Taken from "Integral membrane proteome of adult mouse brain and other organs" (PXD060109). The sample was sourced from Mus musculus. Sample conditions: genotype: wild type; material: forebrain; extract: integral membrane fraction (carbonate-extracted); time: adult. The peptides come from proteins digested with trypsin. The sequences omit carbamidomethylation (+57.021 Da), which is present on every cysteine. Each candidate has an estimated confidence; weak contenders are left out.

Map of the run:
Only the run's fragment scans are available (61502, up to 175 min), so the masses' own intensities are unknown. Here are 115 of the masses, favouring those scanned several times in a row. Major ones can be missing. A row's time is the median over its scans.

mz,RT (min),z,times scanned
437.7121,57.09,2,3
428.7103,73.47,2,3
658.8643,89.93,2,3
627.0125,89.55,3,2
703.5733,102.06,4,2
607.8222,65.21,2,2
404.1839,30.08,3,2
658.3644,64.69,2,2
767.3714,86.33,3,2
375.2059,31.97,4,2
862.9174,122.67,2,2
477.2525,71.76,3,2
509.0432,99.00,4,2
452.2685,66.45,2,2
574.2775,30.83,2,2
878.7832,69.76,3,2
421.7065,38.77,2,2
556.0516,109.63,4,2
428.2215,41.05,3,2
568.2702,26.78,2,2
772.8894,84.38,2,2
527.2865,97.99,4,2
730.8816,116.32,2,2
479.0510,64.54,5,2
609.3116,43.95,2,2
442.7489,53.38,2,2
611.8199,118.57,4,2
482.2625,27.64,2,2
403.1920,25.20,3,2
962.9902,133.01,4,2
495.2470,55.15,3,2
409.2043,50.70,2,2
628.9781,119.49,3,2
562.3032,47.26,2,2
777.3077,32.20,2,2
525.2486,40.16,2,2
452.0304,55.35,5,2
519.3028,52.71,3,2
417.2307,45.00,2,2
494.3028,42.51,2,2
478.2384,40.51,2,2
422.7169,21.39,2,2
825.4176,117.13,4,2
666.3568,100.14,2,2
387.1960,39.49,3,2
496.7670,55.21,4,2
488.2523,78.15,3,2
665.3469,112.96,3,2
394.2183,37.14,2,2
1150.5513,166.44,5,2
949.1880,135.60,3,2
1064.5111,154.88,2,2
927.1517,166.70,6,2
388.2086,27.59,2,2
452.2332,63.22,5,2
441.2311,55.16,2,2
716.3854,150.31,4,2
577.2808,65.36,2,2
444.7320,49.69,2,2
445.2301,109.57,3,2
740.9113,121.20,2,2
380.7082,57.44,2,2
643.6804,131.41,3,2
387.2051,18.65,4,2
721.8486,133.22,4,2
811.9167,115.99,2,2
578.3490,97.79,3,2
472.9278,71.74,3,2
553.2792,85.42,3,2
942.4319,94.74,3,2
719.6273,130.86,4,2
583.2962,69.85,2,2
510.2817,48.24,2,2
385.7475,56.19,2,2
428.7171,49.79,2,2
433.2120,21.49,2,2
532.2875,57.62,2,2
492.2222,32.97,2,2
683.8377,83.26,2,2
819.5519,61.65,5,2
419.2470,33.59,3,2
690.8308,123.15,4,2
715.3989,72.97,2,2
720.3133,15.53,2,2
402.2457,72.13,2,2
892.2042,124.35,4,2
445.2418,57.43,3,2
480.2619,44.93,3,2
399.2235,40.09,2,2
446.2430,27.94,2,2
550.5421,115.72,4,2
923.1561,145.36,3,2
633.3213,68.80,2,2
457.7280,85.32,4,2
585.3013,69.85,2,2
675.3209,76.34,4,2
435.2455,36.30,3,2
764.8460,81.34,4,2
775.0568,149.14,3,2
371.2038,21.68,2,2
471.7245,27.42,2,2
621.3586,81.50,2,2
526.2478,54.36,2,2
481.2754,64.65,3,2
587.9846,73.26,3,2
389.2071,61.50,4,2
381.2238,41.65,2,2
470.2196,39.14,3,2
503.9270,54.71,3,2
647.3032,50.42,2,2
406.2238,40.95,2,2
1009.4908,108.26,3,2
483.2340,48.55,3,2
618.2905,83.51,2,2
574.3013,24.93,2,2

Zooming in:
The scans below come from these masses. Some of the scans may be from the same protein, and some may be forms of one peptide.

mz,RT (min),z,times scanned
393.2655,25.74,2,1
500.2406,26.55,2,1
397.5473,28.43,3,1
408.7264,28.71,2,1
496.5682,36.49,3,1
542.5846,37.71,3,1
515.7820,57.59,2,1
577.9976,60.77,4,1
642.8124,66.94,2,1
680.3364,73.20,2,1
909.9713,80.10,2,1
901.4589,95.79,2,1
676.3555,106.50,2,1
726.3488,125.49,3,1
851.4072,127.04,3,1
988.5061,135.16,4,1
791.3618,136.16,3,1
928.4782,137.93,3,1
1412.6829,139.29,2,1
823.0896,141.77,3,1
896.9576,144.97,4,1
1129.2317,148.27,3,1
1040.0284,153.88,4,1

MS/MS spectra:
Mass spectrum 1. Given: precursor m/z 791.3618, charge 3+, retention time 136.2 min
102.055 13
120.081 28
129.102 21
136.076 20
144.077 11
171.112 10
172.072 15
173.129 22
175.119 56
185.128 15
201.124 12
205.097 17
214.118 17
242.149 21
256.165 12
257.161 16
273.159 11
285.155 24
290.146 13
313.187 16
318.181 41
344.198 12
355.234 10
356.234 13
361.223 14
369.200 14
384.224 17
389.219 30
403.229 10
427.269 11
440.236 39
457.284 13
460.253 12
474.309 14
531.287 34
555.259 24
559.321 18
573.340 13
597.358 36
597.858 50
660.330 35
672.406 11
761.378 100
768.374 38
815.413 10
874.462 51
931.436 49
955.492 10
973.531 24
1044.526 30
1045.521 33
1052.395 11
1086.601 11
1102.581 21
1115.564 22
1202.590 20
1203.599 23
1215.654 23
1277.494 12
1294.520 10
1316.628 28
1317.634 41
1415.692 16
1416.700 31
Matched peaks: none made
Possible sequences: unidentified
A peptide near this m/z would explain some peaks: FGLALAVAGGVVNSALYNVDAGHR, 3+, precursor 791.09. Ions: y1 175.119, b2 205.097, b3 318.181, y3 369.200, b4 389.219, y4 440.236, y5 555.259, b6 573.340, b7 672.406, y7 768.374, y8 931.436, y9 1044.526, y10 1115.564, y11 1202.590, y12 1316.628

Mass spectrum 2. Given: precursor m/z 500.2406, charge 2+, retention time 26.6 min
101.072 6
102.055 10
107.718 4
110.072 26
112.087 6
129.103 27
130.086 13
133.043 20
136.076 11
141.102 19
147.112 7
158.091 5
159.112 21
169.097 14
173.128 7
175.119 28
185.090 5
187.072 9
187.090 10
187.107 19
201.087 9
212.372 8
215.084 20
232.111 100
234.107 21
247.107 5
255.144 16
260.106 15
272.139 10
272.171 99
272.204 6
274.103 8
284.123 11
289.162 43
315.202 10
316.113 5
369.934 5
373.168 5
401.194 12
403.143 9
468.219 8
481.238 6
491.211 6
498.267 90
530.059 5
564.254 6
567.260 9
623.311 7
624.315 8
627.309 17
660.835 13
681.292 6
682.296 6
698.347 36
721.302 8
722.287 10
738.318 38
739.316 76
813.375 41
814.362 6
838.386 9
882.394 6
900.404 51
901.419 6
Matched peaks:
ion	m/z
y2	272.171
y4	498.267
y1	175.119
y5	627.309
y2-NH3	255.144
immonium E	102.055
y4-NH3	481.238
immonium R-NH3	112.087
b3	373.168
y1-NH3	158.091
Possible sequences:
#1 KEDEEPPR, probability 65%
#2 KEDEPEPR, probability 20%
Source protein: Piezo-type mechanosensitive ion channel component 2 (Piezo2, Q8CD54), if the peptide is right

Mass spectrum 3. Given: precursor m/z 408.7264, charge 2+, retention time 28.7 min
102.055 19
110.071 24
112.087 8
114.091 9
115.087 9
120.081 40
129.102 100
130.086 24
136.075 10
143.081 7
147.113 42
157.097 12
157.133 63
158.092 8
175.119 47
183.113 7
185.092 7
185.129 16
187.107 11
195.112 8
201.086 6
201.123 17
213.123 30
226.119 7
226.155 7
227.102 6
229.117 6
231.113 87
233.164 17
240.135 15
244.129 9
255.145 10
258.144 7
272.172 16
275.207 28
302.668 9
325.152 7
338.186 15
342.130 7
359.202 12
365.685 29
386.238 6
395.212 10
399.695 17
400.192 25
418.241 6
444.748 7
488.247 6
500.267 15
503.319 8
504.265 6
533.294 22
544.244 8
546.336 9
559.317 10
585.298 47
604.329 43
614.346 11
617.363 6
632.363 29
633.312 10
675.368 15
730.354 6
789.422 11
Matched peaks:
ion	m/z
y1-H2O	129.102
y5	604.329
y1	147.113
b2	213.123
y2	275.207
y1-NH3	130.086
y4	533.294
immonium E	102.055
a2	185.129
y6(2+)	338.186
y6	675.368
y5(2+)	302.668
a1	114.091
b2-H2O	195.112
y4-H2O(2+)	258.144
y3-H2O	386.238
Possible sequences:
#1 (fo)-IAAEEKK, probability 85%
#2 anything else, probability 15%
Source protein: ATP synthase F(0) complex subunit e, mitochondrial (Atp5me, Q06185)

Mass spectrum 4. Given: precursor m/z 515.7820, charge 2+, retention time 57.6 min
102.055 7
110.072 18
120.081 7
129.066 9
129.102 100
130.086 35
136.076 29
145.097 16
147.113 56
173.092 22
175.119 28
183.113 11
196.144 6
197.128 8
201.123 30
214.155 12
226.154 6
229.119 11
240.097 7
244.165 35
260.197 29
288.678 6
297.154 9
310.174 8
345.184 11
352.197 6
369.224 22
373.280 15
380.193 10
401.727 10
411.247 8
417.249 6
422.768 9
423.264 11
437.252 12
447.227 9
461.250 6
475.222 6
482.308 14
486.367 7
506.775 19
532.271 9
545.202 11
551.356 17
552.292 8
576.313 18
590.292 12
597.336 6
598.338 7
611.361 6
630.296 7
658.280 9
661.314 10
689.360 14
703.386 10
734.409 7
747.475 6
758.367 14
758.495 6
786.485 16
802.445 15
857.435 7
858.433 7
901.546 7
Matched peaks:
ion	m/z
y1-H2O	129.102
y1	147.113
y1-NH3	130.086
a2	201.123
immonium Y	136.076
p-H2O(2+)	506.775
immonium H	110.072
y6	802.445
y5	689.360
b5-H2O	590.292
y3	423.264
b2	229.119
y5(2+)	345.184
y6(2+)	401.727
int(LHE)	380.193
b6-H2O	703.386
y2	310.174
a1	102.055
b4-H2O	461.250
b6-H2O(2+)	352.197
Possible sequences:
#1 EVLHELYK, probability 99%
Source protein: V-type proton ATPase subunit C 1 (Atp6v1c1, Q9Z1G3)
Likely interfering peptide: KGPPVPPLPK, 2+, precursor 515.33. Ions: y2 244.165, y5 551.356, y7 747.475, b8 786.485, y9 901.546

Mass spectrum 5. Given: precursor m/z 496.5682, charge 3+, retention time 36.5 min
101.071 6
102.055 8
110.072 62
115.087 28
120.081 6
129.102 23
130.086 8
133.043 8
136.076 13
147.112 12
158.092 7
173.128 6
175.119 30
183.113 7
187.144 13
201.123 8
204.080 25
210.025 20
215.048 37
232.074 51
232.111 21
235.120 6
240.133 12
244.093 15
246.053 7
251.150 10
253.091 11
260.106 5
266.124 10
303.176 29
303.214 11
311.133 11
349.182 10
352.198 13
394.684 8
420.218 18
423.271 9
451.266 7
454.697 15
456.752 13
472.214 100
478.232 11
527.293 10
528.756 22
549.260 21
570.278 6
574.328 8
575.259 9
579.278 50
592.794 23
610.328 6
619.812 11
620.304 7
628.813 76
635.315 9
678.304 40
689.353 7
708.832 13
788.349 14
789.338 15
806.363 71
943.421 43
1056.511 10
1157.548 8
Matched peaks:
ion	m/z
y8(2+)	472.214
y11(2+)	628.813
y7	806.363
immonium H	110.072
b2	232.074
y10(2+)	579.278
y8	943.421
y6	678.304
y1	175.119
a2	204.080
y9(2+)	528.756
int(CV-CO)	232.111
y5	549.260
y4	420.218
y7-NH3	789.338
y7-H2O	788.349
int(TLH)	352.198
y12(2+)	708.832
y11-H2O(2+)	619.812
int(HQ)	266.124
y9	1056.511
y3	349.182
int(LH)	251.150
int(VT)	201.123
immonium E	102.055
immonium C(cam)	133.043
y10	1157.548
y7-H2O(2+)	394.684
int(VT-H2O)	183.113
y11-NH3(2+)	620.304
y1-NH3	158.092
int(VTLH)	451.266
int(VT-CO)	173.128
immonium Q	101.071
y10-H2O(2+)	570.278
int(CV)	260.106
Possible sequences:
#1 ACVTLHQEEASSR, probability 99%
Source protein: Semaphorin-4D (Sema4d, O09126)

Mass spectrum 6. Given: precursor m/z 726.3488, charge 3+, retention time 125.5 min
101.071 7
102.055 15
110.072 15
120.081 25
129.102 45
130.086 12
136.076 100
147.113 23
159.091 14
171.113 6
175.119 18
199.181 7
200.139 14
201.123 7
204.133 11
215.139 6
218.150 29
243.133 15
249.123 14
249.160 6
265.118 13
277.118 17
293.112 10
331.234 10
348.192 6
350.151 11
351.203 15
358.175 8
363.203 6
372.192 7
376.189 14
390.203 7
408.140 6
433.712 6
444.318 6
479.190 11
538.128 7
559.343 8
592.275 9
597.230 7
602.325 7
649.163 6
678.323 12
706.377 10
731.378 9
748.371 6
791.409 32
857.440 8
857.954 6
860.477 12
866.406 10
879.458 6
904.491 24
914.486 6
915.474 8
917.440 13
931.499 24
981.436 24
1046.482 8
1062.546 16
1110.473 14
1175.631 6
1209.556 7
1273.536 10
Matched peaks:
ion	m/z
immonium Y	136.076
y1-H2O	129.102
b6	791.409
y2	218.150
y8	981.436
b7	904.491
y1	147.113
int(EL)	243.133
immonium E	102.055
immonium W	159.091
b2	200.139
y9	1110.473
y8-CH4SO	917.440
int(YE-CO)	265.118
y1-NH3	130.086
b5	678.323
int(YWE)	479.190
int(YW)	350.151
y3	331.234
y7	866.406
y6	706.377
int(YE)	293.112
y10	1273.536
int(YWEL)	592.275
y5	559.343
y9-CH4SO	1046.482
y2-NH3	201.123
int(DCM(ox)D)	538.128
b3	363.203
int(EL-CO)	215.139
y4	444.318
int(YED)	408.140
y7(2+)	433.712
Possible sequences:
#1 AKYWELIYEDCM(ox)DLIAK, probability 99%
Source protein: Citrate synthase, mitochondrial (Cs, Q9CZU6)

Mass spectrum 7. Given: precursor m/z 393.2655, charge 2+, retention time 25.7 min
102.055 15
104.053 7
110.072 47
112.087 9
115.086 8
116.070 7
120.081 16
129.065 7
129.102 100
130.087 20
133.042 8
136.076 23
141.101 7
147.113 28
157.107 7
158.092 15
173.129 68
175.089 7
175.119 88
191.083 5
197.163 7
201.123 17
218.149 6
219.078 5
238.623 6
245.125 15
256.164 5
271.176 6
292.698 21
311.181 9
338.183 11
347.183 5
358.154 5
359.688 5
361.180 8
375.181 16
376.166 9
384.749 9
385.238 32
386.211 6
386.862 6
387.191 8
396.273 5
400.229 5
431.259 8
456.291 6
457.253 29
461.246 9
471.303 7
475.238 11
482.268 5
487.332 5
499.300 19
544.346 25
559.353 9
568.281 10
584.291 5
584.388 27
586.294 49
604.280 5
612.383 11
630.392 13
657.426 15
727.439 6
Matched peaks:
ion	m/z
y1-H2O	129.102
y1	147.113
y6	544.346
y1-NH3	130.087
y2-NH3	201.123
y7	657.426
p-NH3(2+)	384.749
y5	431.259
y2	218.149
y3-H2O	271.176
Possible sequences:
#1 KLLAAAAK, probability 90%
Source protein: Protein SERAC1 (Serac1, Q3U213)

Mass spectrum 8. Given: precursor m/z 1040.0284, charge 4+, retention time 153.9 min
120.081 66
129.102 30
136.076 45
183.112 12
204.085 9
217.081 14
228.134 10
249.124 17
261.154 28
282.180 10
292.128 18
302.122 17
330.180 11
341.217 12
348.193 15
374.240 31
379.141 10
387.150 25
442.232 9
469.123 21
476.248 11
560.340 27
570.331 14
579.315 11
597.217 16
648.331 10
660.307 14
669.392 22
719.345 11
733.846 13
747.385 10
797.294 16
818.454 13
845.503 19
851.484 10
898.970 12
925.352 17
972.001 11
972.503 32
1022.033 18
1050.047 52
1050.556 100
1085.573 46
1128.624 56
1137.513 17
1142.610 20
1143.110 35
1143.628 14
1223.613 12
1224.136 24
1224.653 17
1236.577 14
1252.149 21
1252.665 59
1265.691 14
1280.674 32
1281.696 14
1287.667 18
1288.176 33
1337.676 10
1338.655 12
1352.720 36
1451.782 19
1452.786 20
Matched peaks: none made
Possible sequences: no peptide assigned

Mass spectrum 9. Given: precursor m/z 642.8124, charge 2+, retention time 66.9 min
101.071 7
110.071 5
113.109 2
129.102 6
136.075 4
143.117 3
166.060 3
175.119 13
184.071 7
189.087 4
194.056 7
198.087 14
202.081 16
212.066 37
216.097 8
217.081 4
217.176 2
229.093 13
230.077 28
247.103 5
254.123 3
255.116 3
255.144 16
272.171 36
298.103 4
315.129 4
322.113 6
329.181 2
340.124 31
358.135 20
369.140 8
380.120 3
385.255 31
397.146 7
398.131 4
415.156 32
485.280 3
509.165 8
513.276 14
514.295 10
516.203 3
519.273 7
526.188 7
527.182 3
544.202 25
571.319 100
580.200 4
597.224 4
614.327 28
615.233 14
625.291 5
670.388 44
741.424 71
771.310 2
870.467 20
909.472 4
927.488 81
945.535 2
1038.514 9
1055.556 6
Matched peaks: none made
Possible sequences: no confident match

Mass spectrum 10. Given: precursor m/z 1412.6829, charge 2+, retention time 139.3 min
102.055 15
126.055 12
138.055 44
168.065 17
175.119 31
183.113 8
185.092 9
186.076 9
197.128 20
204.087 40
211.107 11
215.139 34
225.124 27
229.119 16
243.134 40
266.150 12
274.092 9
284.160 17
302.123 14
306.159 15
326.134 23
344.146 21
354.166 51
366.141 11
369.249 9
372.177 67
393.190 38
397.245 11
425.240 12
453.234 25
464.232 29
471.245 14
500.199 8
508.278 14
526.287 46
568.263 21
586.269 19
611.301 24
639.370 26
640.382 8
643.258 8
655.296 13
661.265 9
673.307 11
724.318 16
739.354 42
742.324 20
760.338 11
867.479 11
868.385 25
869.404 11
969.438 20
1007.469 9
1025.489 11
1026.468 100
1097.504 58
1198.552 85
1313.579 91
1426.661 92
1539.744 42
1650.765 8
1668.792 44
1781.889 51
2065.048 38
Matched peaks:
ion	m/z
y9	1026.468
y13	1426.661
y12	1313.579
y11	1198.552
b3	372.177
y10	1097.504
y16	1781.889
b3-H2O	354.166
int(PSVLE)	526.287
y15	1668.792
y6	739.354
y14	1539.744
b2	243.134
y19	2065.048
y3	393.190
a2	215.139
y1	175.119
y4	464.232
b2-H2O	225.124
int(PSVLEI)	639.370
b4-H2O	453.234
y5	611.301
int(EVD-H2O)	326.134
b5-H2O	568.263
int(EVD)	344.146
y8	969.438
b7-H2O	742.324
b5	586.269
int(PSV)	284.160
int(EV)	229.119
a1	102.055
y2	306.159
b4	471.245
b6-H2O	655.296
int(PSV-H2O)	266.150
b10-H2O	1025.489
b7	760.338
int(PSVL)	397.245
b6	673.307
int(EV-H2O)	211.107
int(SP)	185.092
y15-H2O	1650.765
Possible sequences:
#1 EIEVDSSPSVLEILDTAGTEQFASMR, probability 99%
Source protein: Ras-related protein Rap-2b (Rap2b, P61226) (or a close relative)

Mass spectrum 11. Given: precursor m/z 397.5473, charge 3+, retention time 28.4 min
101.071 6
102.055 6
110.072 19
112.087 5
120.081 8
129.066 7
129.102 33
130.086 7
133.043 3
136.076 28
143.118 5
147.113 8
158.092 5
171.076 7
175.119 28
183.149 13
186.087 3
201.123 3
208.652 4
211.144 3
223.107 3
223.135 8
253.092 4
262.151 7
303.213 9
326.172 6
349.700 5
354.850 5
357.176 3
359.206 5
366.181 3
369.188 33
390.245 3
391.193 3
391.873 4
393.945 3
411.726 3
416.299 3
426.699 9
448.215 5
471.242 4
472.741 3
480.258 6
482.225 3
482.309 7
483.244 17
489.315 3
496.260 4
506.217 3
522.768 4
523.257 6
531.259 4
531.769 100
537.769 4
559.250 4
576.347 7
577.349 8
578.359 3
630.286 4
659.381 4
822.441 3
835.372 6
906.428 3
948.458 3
Matched peaks:
ion	m/z
y8(2+)	531.769
y5(2+)	369.188
y1	175.119
immonium Y	136.076
y7(2+)	483.244
int(PL-CO)	183.149
y6(2+)	426.699
y3(2+)	223.135
y8-NH3(2+)	523.257
immonium E	102.055
y6-NH3	835.372
int(PLD)	326.172
immonium R-NH3	112.087
y1-NH3	158.092
y8(3+)	354.850
p-NH3(3+)	391.873
y8-H2O(2+)	522.768
int(PL)	211.144
y7-NH3	948.458
Possible sequences:
#1 KPLDYENRR, probability 99%
Source protein: Cadherin-10 (Cdh10, P70408)

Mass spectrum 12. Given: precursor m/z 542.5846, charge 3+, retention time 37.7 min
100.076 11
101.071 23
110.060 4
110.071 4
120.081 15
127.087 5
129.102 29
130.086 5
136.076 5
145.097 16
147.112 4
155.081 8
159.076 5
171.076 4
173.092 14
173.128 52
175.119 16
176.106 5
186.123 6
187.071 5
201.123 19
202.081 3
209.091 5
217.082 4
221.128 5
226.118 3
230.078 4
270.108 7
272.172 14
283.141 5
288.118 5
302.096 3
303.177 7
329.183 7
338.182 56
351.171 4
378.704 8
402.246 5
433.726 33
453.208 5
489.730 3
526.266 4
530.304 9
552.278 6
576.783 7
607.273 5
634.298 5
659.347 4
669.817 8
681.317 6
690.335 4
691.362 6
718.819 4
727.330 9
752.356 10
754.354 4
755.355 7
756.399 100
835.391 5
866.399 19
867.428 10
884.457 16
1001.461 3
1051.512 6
Matched peaks:
ion	m/z
y2	338.182
y7	866.399
a2	145.097
y1	175.119
b2	173.092
y6	752.356
y13(2+)	727.330
y12(2+)	669.817
b2-H2O	155.081
y10(2+)	576.783
b3-H2O	270.108
y5	681.317
y9	1051.512
y4	552.278
y11(2+)	634.298
b3	288.118
immonium Y	136.076
y3	453.208
y13-NH3(2+)	718.819
y9(2+)	526.266
int(DAD)	302.096
Possible sequences:
#1 ATDADTGKNAEVDYR, probability 99%
Source protein: Cadherin-10 (Cdh10, P70408)
Likely interfering peptide: SIQPEQVQR, 2+, precursor 542.79. Ions: b2 201.123, y2 303.177, b3 329.183, y3 402.246, y4 530.304, y5 659.347, y6 756.399, y7 884.457

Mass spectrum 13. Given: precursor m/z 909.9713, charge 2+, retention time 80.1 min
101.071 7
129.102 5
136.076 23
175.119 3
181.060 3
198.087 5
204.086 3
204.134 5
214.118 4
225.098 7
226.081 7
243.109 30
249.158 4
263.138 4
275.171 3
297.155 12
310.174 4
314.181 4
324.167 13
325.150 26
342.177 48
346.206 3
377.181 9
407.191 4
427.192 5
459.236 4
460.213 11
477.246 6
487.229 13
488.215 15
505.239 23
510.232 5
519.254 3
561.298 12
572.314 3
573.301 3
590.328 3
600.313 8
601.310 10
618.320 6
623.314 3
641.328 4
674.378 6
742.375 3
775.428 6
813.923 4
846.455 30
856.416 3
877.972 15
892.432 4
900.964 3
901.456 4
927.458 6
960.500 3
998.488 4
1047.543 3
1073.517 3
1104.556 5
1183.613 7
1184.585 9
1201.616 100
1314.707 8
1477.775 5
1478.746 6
Matched peaks:
ion	m/z
y13	1201.616
b3	342.177
y9	846.455
b2	243.109
b3-NH3	325.150
b4	505.239
immonium Y	136.076
b4-NH3	488.215
b4-H2O	487.229
b3-H2O	324.167
y6	561.298
y13(2+)	601.310
y13-NH3	1184.585
int(NVY)	377.181
y14	1314.707
b5-H2O	600.313
b2-NH3	226.081
b2-H2O	225.098
y13-H2O	1183.613
a1	101.071
b5	618.320
y8	775.428
a4	477.246
y7	674.378
y15	1477.775
y2	204.134
int(PGSNA)	427.192
y12	1104.556
y1-H2O	129.102
p-NH3(2+)	901.456
int(NV)	214.118
a3	314.181
int(VY)	263.138
a5	590.328
p-H2O(2+)	900.964
y11	1047.543
y3	275.171
y4	346.206
y10	960.500
Possible sequences:
#1 QNVYIPGSNATLTNAAGK, probability 99%
Source protein: Protocadherin gamma-C5 (Pcdhgc5, Q91XW9)

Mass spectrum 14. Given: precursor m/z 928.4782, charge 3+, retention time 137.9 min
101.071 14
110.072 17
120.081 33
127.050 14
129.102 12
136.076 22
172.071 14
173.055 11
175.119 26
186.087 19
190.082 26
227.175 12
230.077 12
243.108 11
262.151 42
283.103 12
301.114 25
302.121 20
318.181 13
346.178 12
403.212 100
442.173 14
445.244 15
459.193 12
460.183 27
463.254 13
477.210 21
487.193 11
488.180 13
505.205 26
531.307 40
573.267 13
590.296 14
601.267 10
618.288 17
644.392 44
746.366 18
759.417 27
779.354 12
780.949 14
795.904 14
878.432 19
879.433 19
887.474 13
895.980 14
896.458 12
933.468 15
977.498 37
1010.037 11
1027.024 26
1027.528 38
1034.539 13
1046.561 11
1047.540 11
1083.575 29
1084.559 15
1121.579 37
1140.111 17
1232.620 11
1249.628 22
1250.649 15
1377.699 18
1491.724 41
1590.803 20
Matched peaks:
ion	m/z
y3	403.212
y5	644.392
y12	1491.724
y4	531.307
y17(2+) M+1	1027.528
y9	1121.579
y16(2+)	977.498
immonium F	120.081
y18(2+)	1083.575
y6	759.417
y1	175.119
b5	505.205
y17(2+)	1027.024
b3	301.114
y10	1249.628
immonium Y	136.076
a5	477.210
y13	1590.803
int(GQ)	186.087
y11	1377.699
y12(2+)	746.366
y19(2+)	1140.111
b6	618.288
y15(2+)	895.980
a6	590.296
y13(2+)	795.904
immonium Q	101.071
int(LVYS)	463.254
y7	887.474
y8	1034.539
int(GFI)	318.181
b5-NH3	488.180
b3-H2O	283.103
int(IL)	227.175
int(NQ)	243.108
b2	173.055
b5-H2O	487.193
y10-NH3	1232.620
b6-NH3	601.267
Possible sequences:
#1 N(deam)GQGFILVYSLVNQQSFQDIKPMR, probability 85%
#2 NGQ(deam)GFILVYSLVNQQSFQDIKPMR, probability 10%
Source protein: Ras-related protein Rap-2b (Rap2b, P61226) (or a close relative)

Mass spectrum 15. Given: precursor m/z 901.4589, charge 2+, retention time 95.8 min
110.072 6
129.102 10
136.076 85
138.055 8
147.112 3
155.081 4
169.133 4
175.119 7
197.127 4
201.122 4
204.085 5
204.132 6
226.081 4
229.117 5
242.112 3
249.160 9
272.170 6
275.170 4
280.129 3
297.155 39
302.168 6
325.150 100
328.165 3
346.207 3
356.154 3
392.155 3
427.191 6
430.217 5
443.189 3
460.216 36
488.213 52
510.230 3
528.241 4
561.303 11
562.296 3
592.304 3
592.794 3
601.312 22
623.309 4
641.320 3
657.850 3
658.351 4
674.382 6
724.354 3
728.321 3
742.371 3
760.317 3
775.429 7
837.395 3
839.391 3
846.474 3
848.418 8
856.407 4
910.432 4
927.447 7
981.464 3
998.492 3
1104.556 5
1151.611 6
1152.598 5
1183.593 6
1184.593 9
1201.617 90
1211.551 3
Against scan 13, the neutral mass is about 17.02 Da lighter. Shared peaks include that scan's y4, y6, y7, y8, y9, y12, y13 and y13(2+). Moved by the same mass: scan 13's b2 to 226.081, b3 to 325.150, b4 to 488.213.
Matched peaks:
ion	m/z
b3	325.150
y13	1201.617
immonium Y	136.076
b4	488.213
a3	297.155
a4	460.216
y13(2+)	601.312
y6	561.303
y1-H2O	129.102
y13-NH3	1184.593
y8	775.429
y7	674.382
int(PGSNA)	427.191
y2	204.132
y13-H2O	1183.593
y12	1104.556
y3	275.170
b2	226.081
int(PGSNAT)	528.241
y14(2+) M+1	658.351
int(PG)	155.081
y1	147.112
y13-NH3(2+)	592.794
int(PGSN)	356.154
int(PGS)	242.112
y4	346.207
y14(2+)	657.850
y13-H2O(2+)	592.304
y9	846.474
Possible sequences:
#1 (pyro)-QNVYIPGSNATLTNAAGK, probability 99%
Source protein: Protocadherin gamma-C5 (Pcdhgc5, Q91XW9)

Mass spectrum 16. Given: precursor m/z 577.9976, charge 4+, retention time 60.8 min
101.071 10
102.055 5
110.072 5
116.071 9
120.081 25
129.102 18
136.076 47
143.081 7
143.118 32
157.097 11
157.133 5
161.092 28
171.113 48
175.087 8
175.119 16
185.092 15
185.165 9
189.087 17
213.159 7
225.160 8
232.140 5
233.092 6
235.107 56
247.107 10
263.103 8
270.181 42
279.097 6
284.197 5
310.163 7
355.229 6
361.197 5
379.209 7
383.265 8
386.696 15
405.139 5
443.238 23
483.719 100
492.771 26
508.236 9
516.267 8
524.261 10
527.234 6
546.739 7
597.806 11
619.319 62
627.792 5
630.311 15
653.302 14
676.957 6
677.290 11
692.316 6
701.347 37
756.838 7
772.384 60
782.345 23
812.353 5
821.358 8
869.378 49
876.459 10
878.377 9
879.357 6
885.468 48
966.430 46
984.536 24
Matched peaks:
ion	m/z
a2	235.107
y14-H2O(2+)	869.378
immonium Y	136.076
immonium F	120.081
y1	175.119
immonium Q	101.071
y14(2+)	878.377
y13(2+)	821.358
b2	263.103
y12(2+)	756.838
y11(2+)	692.316
immonium E	102.055
y13-H2O(2+)	812.353
y10(2+)	627.792
Possible sequences:
#1 DFQYNEEEMKADKEEM(ox)TR, probability 65%
#2 DFQYNEEEM(ox)KADKEEMTR, probability 25%
Source protein: V-type proton ATPase subunit C 1 (Atp6v1c1, Q9Z1G3)
Likely interfering peptide: AVVLAANHFGR, 2+, precursor 577.82. Ions: b2 171.113, y2 232.140, b3 270.181, y3 379.209, b4 383.265, y4 516.267, y5 630.311, y6 701.347, y7 772.384, y8 885.468, y9 984.536

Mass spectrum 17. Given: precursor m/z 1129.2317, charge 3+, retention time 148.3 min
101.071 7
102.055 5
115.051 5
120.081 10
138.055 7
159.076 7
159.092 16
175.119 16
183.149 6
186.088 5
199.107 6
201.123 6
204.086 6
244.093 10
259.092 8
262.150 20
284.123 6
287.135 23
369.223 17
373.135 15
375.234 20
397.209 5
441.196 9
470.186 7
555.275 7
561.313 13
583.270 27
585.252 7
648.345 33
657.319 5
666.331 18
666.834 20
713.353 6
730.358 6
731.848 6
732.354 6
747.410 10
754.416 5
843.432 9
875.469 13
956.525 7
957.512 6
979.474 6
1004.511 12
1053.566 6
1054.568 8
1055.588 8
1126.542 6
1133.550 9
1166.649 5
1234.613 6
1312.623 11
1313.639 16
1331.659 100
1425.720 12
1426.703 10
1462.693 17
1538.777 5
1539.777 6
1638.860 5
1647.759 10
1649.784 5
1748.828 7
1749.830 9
Matched peaks:
ion	m/z
y11	1331.659
y5	648.345
b6	583.270
int(TGQ)	287.135
y3	375.234
y2	262.150
y11(2+) M+1	666.834
y11(2+)	666.331
y12	1462.693
y1	175.119
immonium W	159.092
y11-H2O	1313.639
b4	373.135
y4	561.313
y7	875.469
y8	1004.511
b13	1425.720
b12	1312.623
b3	244.093
y6	747.410
immonium F	120.081
y14	1647.759
y9	1133.550
y15 M+1	1749.830
int(EE)	259.092
y15	1748.828
immonium Q	101.071
a6	555.275
int(TG)	159.076
b5	470.186
int(PTEEQ)	585.252
int(PEG)	284.123
b11	1126.542
int(PEGLFW)	730.358
int(VT)	201.123
y10	1234.613
y12(2+) M+1	732.354
y12(2+)	731.848
b14 M+1	1539.777
b10	979.474
int(PT)	199.107
int(LPEG)	397.209
b2	115.051
immonium E	102.055
int(GQ)	186.088
b14	1538.777
y11-H2O(2+)	657.319
Possible sequences:
#1 GGEEPLPEGLFWLLVTGQMPTEEQVSWLSR, probability 99%
Source protein: Citrate synthase, mitochondrial (Cs, Q9CZU6)

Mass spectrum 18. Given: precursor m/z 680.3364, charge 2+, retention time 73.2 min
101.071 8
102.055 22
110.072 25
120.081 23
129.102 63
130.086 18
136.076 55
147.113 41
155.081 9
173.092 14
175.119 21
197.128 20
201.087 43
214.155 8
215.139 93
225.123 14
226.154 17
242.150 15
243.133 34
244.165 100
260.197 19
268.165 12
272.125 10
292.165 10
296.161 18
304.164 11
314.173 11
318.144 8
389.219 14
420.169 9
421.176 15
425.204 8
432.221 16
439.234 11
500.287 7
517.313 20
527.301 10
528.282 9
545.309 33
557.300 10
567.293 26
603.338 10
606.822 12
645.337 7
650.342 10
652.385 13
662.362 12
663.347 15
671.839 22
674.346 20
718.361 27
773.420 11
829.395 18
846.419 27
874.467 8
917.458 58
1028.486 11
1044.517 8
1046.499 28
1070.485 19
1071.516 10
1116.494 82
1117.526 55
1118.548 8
Matched peaks:
ion	m/z
a2	215.139
y1-H2O	129.102
y8	917.458
y10	1117.526
y1	147.113
b2	243.133
y9	1046.499
y7	846.419
y6	718.361
a1	102.055
y2	260.197
y1-NH3	130.086
b3-H2O	296.161
y7-NH3	829.395
b2-H2O	225.123
b3	314.173
y9-H2O	1028.486
y5	603.338
int(AEA)	272.125
immonium Q	101.071
b4-H2O	425.204
Possible sequences:
#1 ELAEAQDDS(fo)ILK, probability 85%
#2 anything else, probability 15%
Source protein: ATP synthase F(0) complex subunit e, mitochondrial (Atp5me, Q06185)

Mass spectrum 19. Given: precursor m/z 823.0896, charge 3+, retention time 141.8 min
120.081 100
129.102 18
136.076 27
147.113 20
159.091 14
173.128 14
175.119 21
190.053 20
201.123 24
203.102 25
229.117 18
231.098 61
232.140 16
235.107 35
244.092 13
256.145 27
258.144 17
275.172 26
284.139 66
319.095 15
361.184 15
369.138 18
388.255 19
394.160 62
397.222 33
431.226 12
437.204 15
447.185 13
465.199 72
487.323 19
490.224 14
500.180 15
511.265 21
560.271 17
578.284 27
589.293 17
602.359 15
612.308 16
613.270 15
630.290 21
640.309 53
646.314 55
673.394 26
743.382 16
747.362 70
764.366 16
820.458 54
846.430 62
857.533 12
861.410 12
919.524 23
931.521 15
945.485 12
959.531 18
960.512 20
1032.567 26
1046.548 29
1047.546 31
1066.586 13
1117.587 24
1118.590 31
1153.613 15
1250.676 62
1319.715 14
Matched peaks:
ion	m/z
immonium F	120.081
b4	465.199
int(PW)	284.139
y11	1250.676
b3	394.160
b2	231.098
y7	820.458
int(PWLNE)	640.309
int(YA)	235.107
int(IPW)	397.222
b5	578.284
int(PW-CO)	256.145
immonium Y	136.076
y2	275.172
y6	673.394
a2	203.102
y8	919.524
int(PWLN)	511.265
y1	147.113
y4	487.323
y3	388.255
y1-H2O	129.102
y2-NH3	258.144
b5-H2O	560.271
a4	437.204
y5	602.359
y10	1153.613
immonium W	159.091
b4-H2O	447.185
y9	1066.586
int(NE)	244.092
y16(2+)	945.485
int(PSFV)	431.226
b7	861.410
Possible sequences:
#1 TEYAIPWLNEPSFVFADVIQK, probability 99%
Source protein: Semaphorin-4D (Sema4d, O09126)
Likely interfering peptide: QAADMILLDDNFASIVTGVEEGR, 3+, precursor 822.07. Ions: y1 175.119, y2 232.140, y3 361.184, y4 490.224, y5 589.293, b6 630.290, y6 646.314, y7 747.362, y8 846.430, y10 1046.548, y11 1117.587

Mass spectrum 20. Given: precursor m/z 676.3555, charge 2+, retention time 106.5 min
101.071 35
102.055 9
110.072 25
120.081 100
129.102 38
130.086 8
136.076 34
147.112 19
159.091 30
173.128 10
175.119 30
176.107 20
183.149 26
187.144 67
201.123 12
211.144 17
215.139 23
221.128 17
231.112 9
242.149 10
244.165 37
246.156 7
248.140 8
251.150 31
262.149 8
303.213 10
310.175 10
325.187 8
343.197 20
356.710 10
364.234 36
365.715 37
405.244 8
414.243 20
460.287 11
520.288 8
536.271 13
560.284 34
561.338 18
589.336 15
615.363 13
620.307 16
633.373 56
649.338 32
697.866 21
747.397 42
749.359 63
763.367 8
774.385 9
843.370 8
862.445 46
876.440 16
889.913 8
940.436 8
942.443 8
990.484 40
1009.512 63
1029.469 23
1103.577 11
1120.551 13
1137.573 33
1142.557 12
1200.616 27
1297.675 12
Matched peaks:
ion	m/z
immonium F	120.081
a2	187.144
y8	1009.512
y6	749.359
y7	862.445
immonium Q	101.071
y9-H2O(2+)	560.284
y9	1137.573
y1	175.119
b2	215.139
b3	343.197
y9-NH3	1120.551
y4	460.287
immonium E	102.055
b3-H2O	325.187
y2	246.156
Possible sequences:
#1 TLQFICETLAR, probability 99%
Source protein: Protein SERAC1 (Serac1, Q3U213)
Likely interfering peptide: LHLPTAPPPLNEGESLVSR, 3+, precursor 676.37. Ions: b2 251.150, y2 262.149, b3 364.234, y5 561.338, b6 633.373, y7 747.397, y8 876.440, y9 990.484, y11 1200.616, y12 1297.675

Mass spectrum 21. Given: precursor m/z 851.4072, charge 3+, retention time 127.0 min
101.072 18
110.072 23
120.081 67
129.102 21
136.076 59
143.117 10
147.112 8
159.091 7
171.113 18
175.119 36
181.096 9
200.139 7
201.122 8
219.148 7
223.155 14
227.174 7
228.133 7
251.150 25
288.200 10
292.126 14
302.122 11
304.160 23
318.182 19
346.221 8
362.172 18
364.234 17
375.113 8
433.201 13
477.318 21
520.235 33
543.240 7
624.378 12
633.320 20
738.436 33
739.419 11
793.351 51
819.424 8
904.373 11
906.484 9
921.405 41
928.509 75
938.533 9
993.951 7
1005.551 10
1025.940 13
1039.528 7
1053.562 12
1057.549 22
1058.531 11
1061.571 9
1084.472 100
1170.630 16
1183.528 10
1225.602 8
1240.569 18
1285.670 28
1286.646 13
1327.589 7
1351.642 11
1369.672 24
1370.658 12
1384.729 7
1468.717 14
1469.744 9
Matched peaks:
ion	m/z
y8	1084.472
immonium F	120.081
immonium Y	136.076
y6	793.351
y7	921.405
y1	175.119
b6	738.436
y4	520.235
b2	251.150
b13	1369.672
y2	304.160
immonium H	110.072
b4	477.318
y5	633.320
immonium Q	101.072
y10	1240.569
b3	364.234
a2	223.155
int(YQ)	292.126
y3	433.201
b5	624.378
b9	1053.562
b13-H2O	1351.642
y7-NH3	904.373
y9	1183.528
b8	938.533
b11	1225.602
int(LS)	201.122
b3-H2O	346.221
int(SDGD)	375.113
int(NL)	228.133
int(NL-CO)	200.139
y11	1327.589
int(LL)	227.174
Possible sequences:
#1 HLLIFNLSDGDSGVYQCLSEER, probability 99%
Source protein: Semaphorin-4D (Sema4d, O09126)

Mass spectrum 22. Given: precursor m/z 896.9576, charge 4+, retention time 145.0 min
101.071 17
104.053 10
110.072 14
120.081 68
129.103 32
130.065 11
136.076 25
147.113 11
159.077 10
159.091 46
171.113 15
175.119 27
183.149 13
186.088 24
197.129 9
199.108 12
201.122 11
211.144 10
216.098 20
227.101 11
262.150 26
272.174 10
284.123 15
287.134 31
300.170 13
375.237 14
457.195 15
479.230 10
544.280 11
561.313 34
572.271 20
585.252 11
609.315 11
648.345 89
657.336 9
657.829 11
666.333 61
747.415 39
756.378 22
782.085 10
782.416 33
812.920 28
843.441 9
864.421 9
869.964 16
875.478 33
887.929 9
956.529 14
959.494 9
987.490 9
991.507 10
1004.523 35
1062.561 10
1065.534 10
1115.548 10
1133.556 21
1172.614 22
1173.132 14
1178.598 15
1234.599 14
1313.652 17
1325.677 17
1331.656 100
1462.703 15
Relative to scan 17, this peptide measures about 199.13 Da heavier. Shared peaks include scan 17's y6, y7, y8, y9, y10, y11, y11(2+) and y12. Shifted by that mass: scan 17's b4 to 572.271 (b6 here), b6 to 782.416 (b8 here), b10 to 1178.598 (b12 here), b11 to 1325.677 (b13 here).
Matched peaks:
ion	m/z
y11	1331.656
y5	648.345
b3-H2O(2+)	120.081
y11(2+)	666.333
immonium W	159.091
y6	747.415
y8	1004.523
y4	561.313
y7	875.478
b8	782.416
int(TGQ)	287.134
b15(2+)	812.920
y1	175.119
y2	262.150
int(GQ)	186.088
b14(2+)	756.378
y9	1133.556
b6	572.271
immonium Q	101.071
b13	1325.677
y11-H2O	1313.652
b12	1178.598
int(GL)	171.113
int(PEG)	284.123
y12	1462.703
int(PTEE)	457.195
y3	375.237
y10	1234.599
int(PL-CO)	183.149
int(WL)	300.170
int(PT)	199.108
int(PTEEQ)	585.252
y4-NH3	544.280
int(EP)	227.101
int(VT)	201.122
y11-NH3(2+)	657.829
b11	1065.534
y9-H2O	1115.548
int(TG)	159.077
int(WL-CO)	272.174
int(PL)	211.144
immonium M	104.053
y11-H2O(2+)	657.336
y8-NH3	987.490
Possible sequences:
#1 AKGGEEPLPEGLFWLLVTGQMPTEEQVSWLSR, probability 99%
Source protein: Citrate synthase, mitochondrial (Cs, Q9CZU6)

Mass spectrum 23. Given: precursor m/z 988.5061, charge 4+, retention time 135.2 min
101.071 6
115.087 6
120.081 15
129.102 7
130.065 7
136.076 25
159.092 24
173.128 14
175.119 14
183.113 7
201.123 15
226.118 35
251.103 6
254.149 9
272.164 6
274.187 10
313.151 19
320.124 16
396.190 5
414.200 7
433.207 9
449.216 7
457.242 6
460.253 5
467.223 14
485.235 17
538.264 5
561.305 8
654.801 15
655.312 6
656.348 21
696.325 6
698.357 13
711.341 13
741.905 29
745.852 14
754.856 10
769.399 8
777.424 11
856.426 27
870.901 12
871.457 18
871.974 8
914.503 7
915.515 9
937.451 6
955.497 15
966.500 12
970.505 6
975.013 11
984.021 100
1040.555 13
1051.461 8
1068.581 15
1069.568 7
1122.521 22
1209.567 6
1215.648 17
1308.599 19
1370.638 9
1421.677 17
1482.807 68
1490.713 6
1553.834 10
Matched peaks:
ion	m/z
y19(2+)	984.021
y14	1482.807
int(PQ)	226.118
y14(2+)	741.905
y8	856.426
immonium Y	136.076
immonium W	159.092
b12	1122.521
y19(3+)	656.348
b13	1308.599
int(PQS)	313.151
y17(2+)	871.457
y11	1215.648
int(PQSTA)	485.235
b14	1421.677
b2	201.123
y9	955.497
y10	1068.581
immonium F	120.081
b13(2+)	654.801
a2	173.128
b15-H2O(2+)	745.852
y1	175.119
b14(2+)	711.341
y20(2+)	1040.555
y6	698.357
b17-H2O(2+)	870.901
y19-H2O(2+)	975.013
y15(2+)	777.424
b15(2+)	754.856
y2	274.187
y15	1553.834
b3-H2O	254.149
y7	769.399
y5	561.305
int(PQST)	414.200
b2-H2O	183.113
immonium Q	101.071
b15-H2O	1490.713
int(SY)	251.103
b3	272.164
y4	460.253
Possible sequences:
#1 VTAVDADAGHNAWLSYSLLPQSTAPGLFLVSAHTGEVR, probability 99%
Source protein: Protocadherin gamma-C5 (Pcdhgc5, Q91XW9)

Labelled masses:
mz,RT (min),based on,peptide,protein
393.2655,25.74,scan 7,KLLAAAAK,Serac1
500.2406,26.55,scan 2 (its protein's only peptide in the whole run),KEDEEPPR (uncertain),"Piezo2, if the peptide is right (rests on one peptide)"
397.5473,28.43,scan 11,KPLDYENRR,Cdh10
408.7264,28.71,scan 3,(fo)-IAAEEKK,Atp5me
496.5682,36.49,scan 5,ACVTLHQEEASSR,Sema4d
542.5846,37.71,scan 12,ATDADTGKNAEVDYR,Cdh10
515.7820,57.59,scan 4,EVLHELYK,Atp6v1c1
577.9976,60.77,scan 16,DFQYNEEEMKADKEEM(ox)TR (site uncertain),Atp6v1c1
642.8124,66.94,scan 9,unlabelled,-
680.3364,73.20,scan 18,ELAEAQDDS(fo)ILK,Atp5me
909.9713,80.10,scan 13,QNVYIPGSNATLTNAAGK,Pcdhgc5
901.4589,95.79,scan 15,(pyro)-QNVYIPGSNATLTNAAGK,Pcdhgc5
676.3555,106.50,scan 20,TLQFICETLAR,Serac1
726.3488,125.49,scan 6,AKYWELIYEDCM(ox)DLIAK,Cs
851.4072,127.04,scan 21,HLLIFNLSDGDSGVYQCLSEER,Sema4d
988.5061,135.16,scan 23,VTAVDADAGHNAWLSYSLLPQSTAPGLFLVSAHTGEVR,Pcdhgc5
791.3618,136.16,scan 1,unlabelled,-
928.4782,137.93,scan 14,N(deam)GQGFILVYSLVNQQSFQDIKPMR (site uncertain),Rap2b (or a close relative)
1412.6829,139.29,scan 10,EIEVDSSPSVLEILDTAGTEQFASMR,Rap2b (or a close relative)
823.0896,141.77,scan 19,TEYAIPWLNEPSFVFADVIQK,Sema4d
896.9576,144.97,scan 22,AKGGEEPLPEGLFWLLVTGQMPTEEQVSWLSR,Cs
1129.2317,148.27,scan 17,GGEEPLPEGLFWLLVTGQMPTEEQVSWLSR,Cs
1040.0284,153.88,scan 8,unlabelled,-

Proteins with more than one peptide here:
- Scans 3 and 18: 2 peptides of ATP synthase F(0) complex subunit e, mitochondrial (Atp5me, Q06185). These scans cover residues 43-49 and 60-71 of its 71 residues.
- Scans 4 and 16: 2 peptides of V-type proton ATPase subunit C 1 (Atp6v1c1, Q9Z1G3). These scans cover residues 250-267 and 333-340 of its 382 residues.
- Scans 5, 19 and 21: 3 peptides of Semaphorin-4D (Sema4d, O09126). These scans cover residues 199-219, 528-540 and 608-629 of its 861 residues.
- Scans 6, 17 and 22: 3 peptides of Citrate synthase, mitochondrial (Cs, Q9CZU6). These scans cover residues 108-139 and 192-208 of its 464 residues.
- Scans 7 and 20: 2 peptides of Protein SERAC1 (Serac1, Q3U213). These scans cover residues 104-111 and 640-650 of its 654 residues.
- Scans 10 and 14: 2 peptides of Ras-related protein Rap-2b (Rap2b, P61226). These scans cover residues 43-68 and 74-97 of its 183 residues. Each could also come from a close relative.
- Scans 11 and 12: 2 peptides of Cadherin-10 (Cdh10, P70408). These scans cover residues 293-307 and 334-342 of its 788 residues.
- Scans 13, 15 and 23: 2 peptides of Protocadherin gamma-C5 (Pcdhgc5, Q91XW9). These scans cover residues 592-629 and 905-922 of its 944 residues.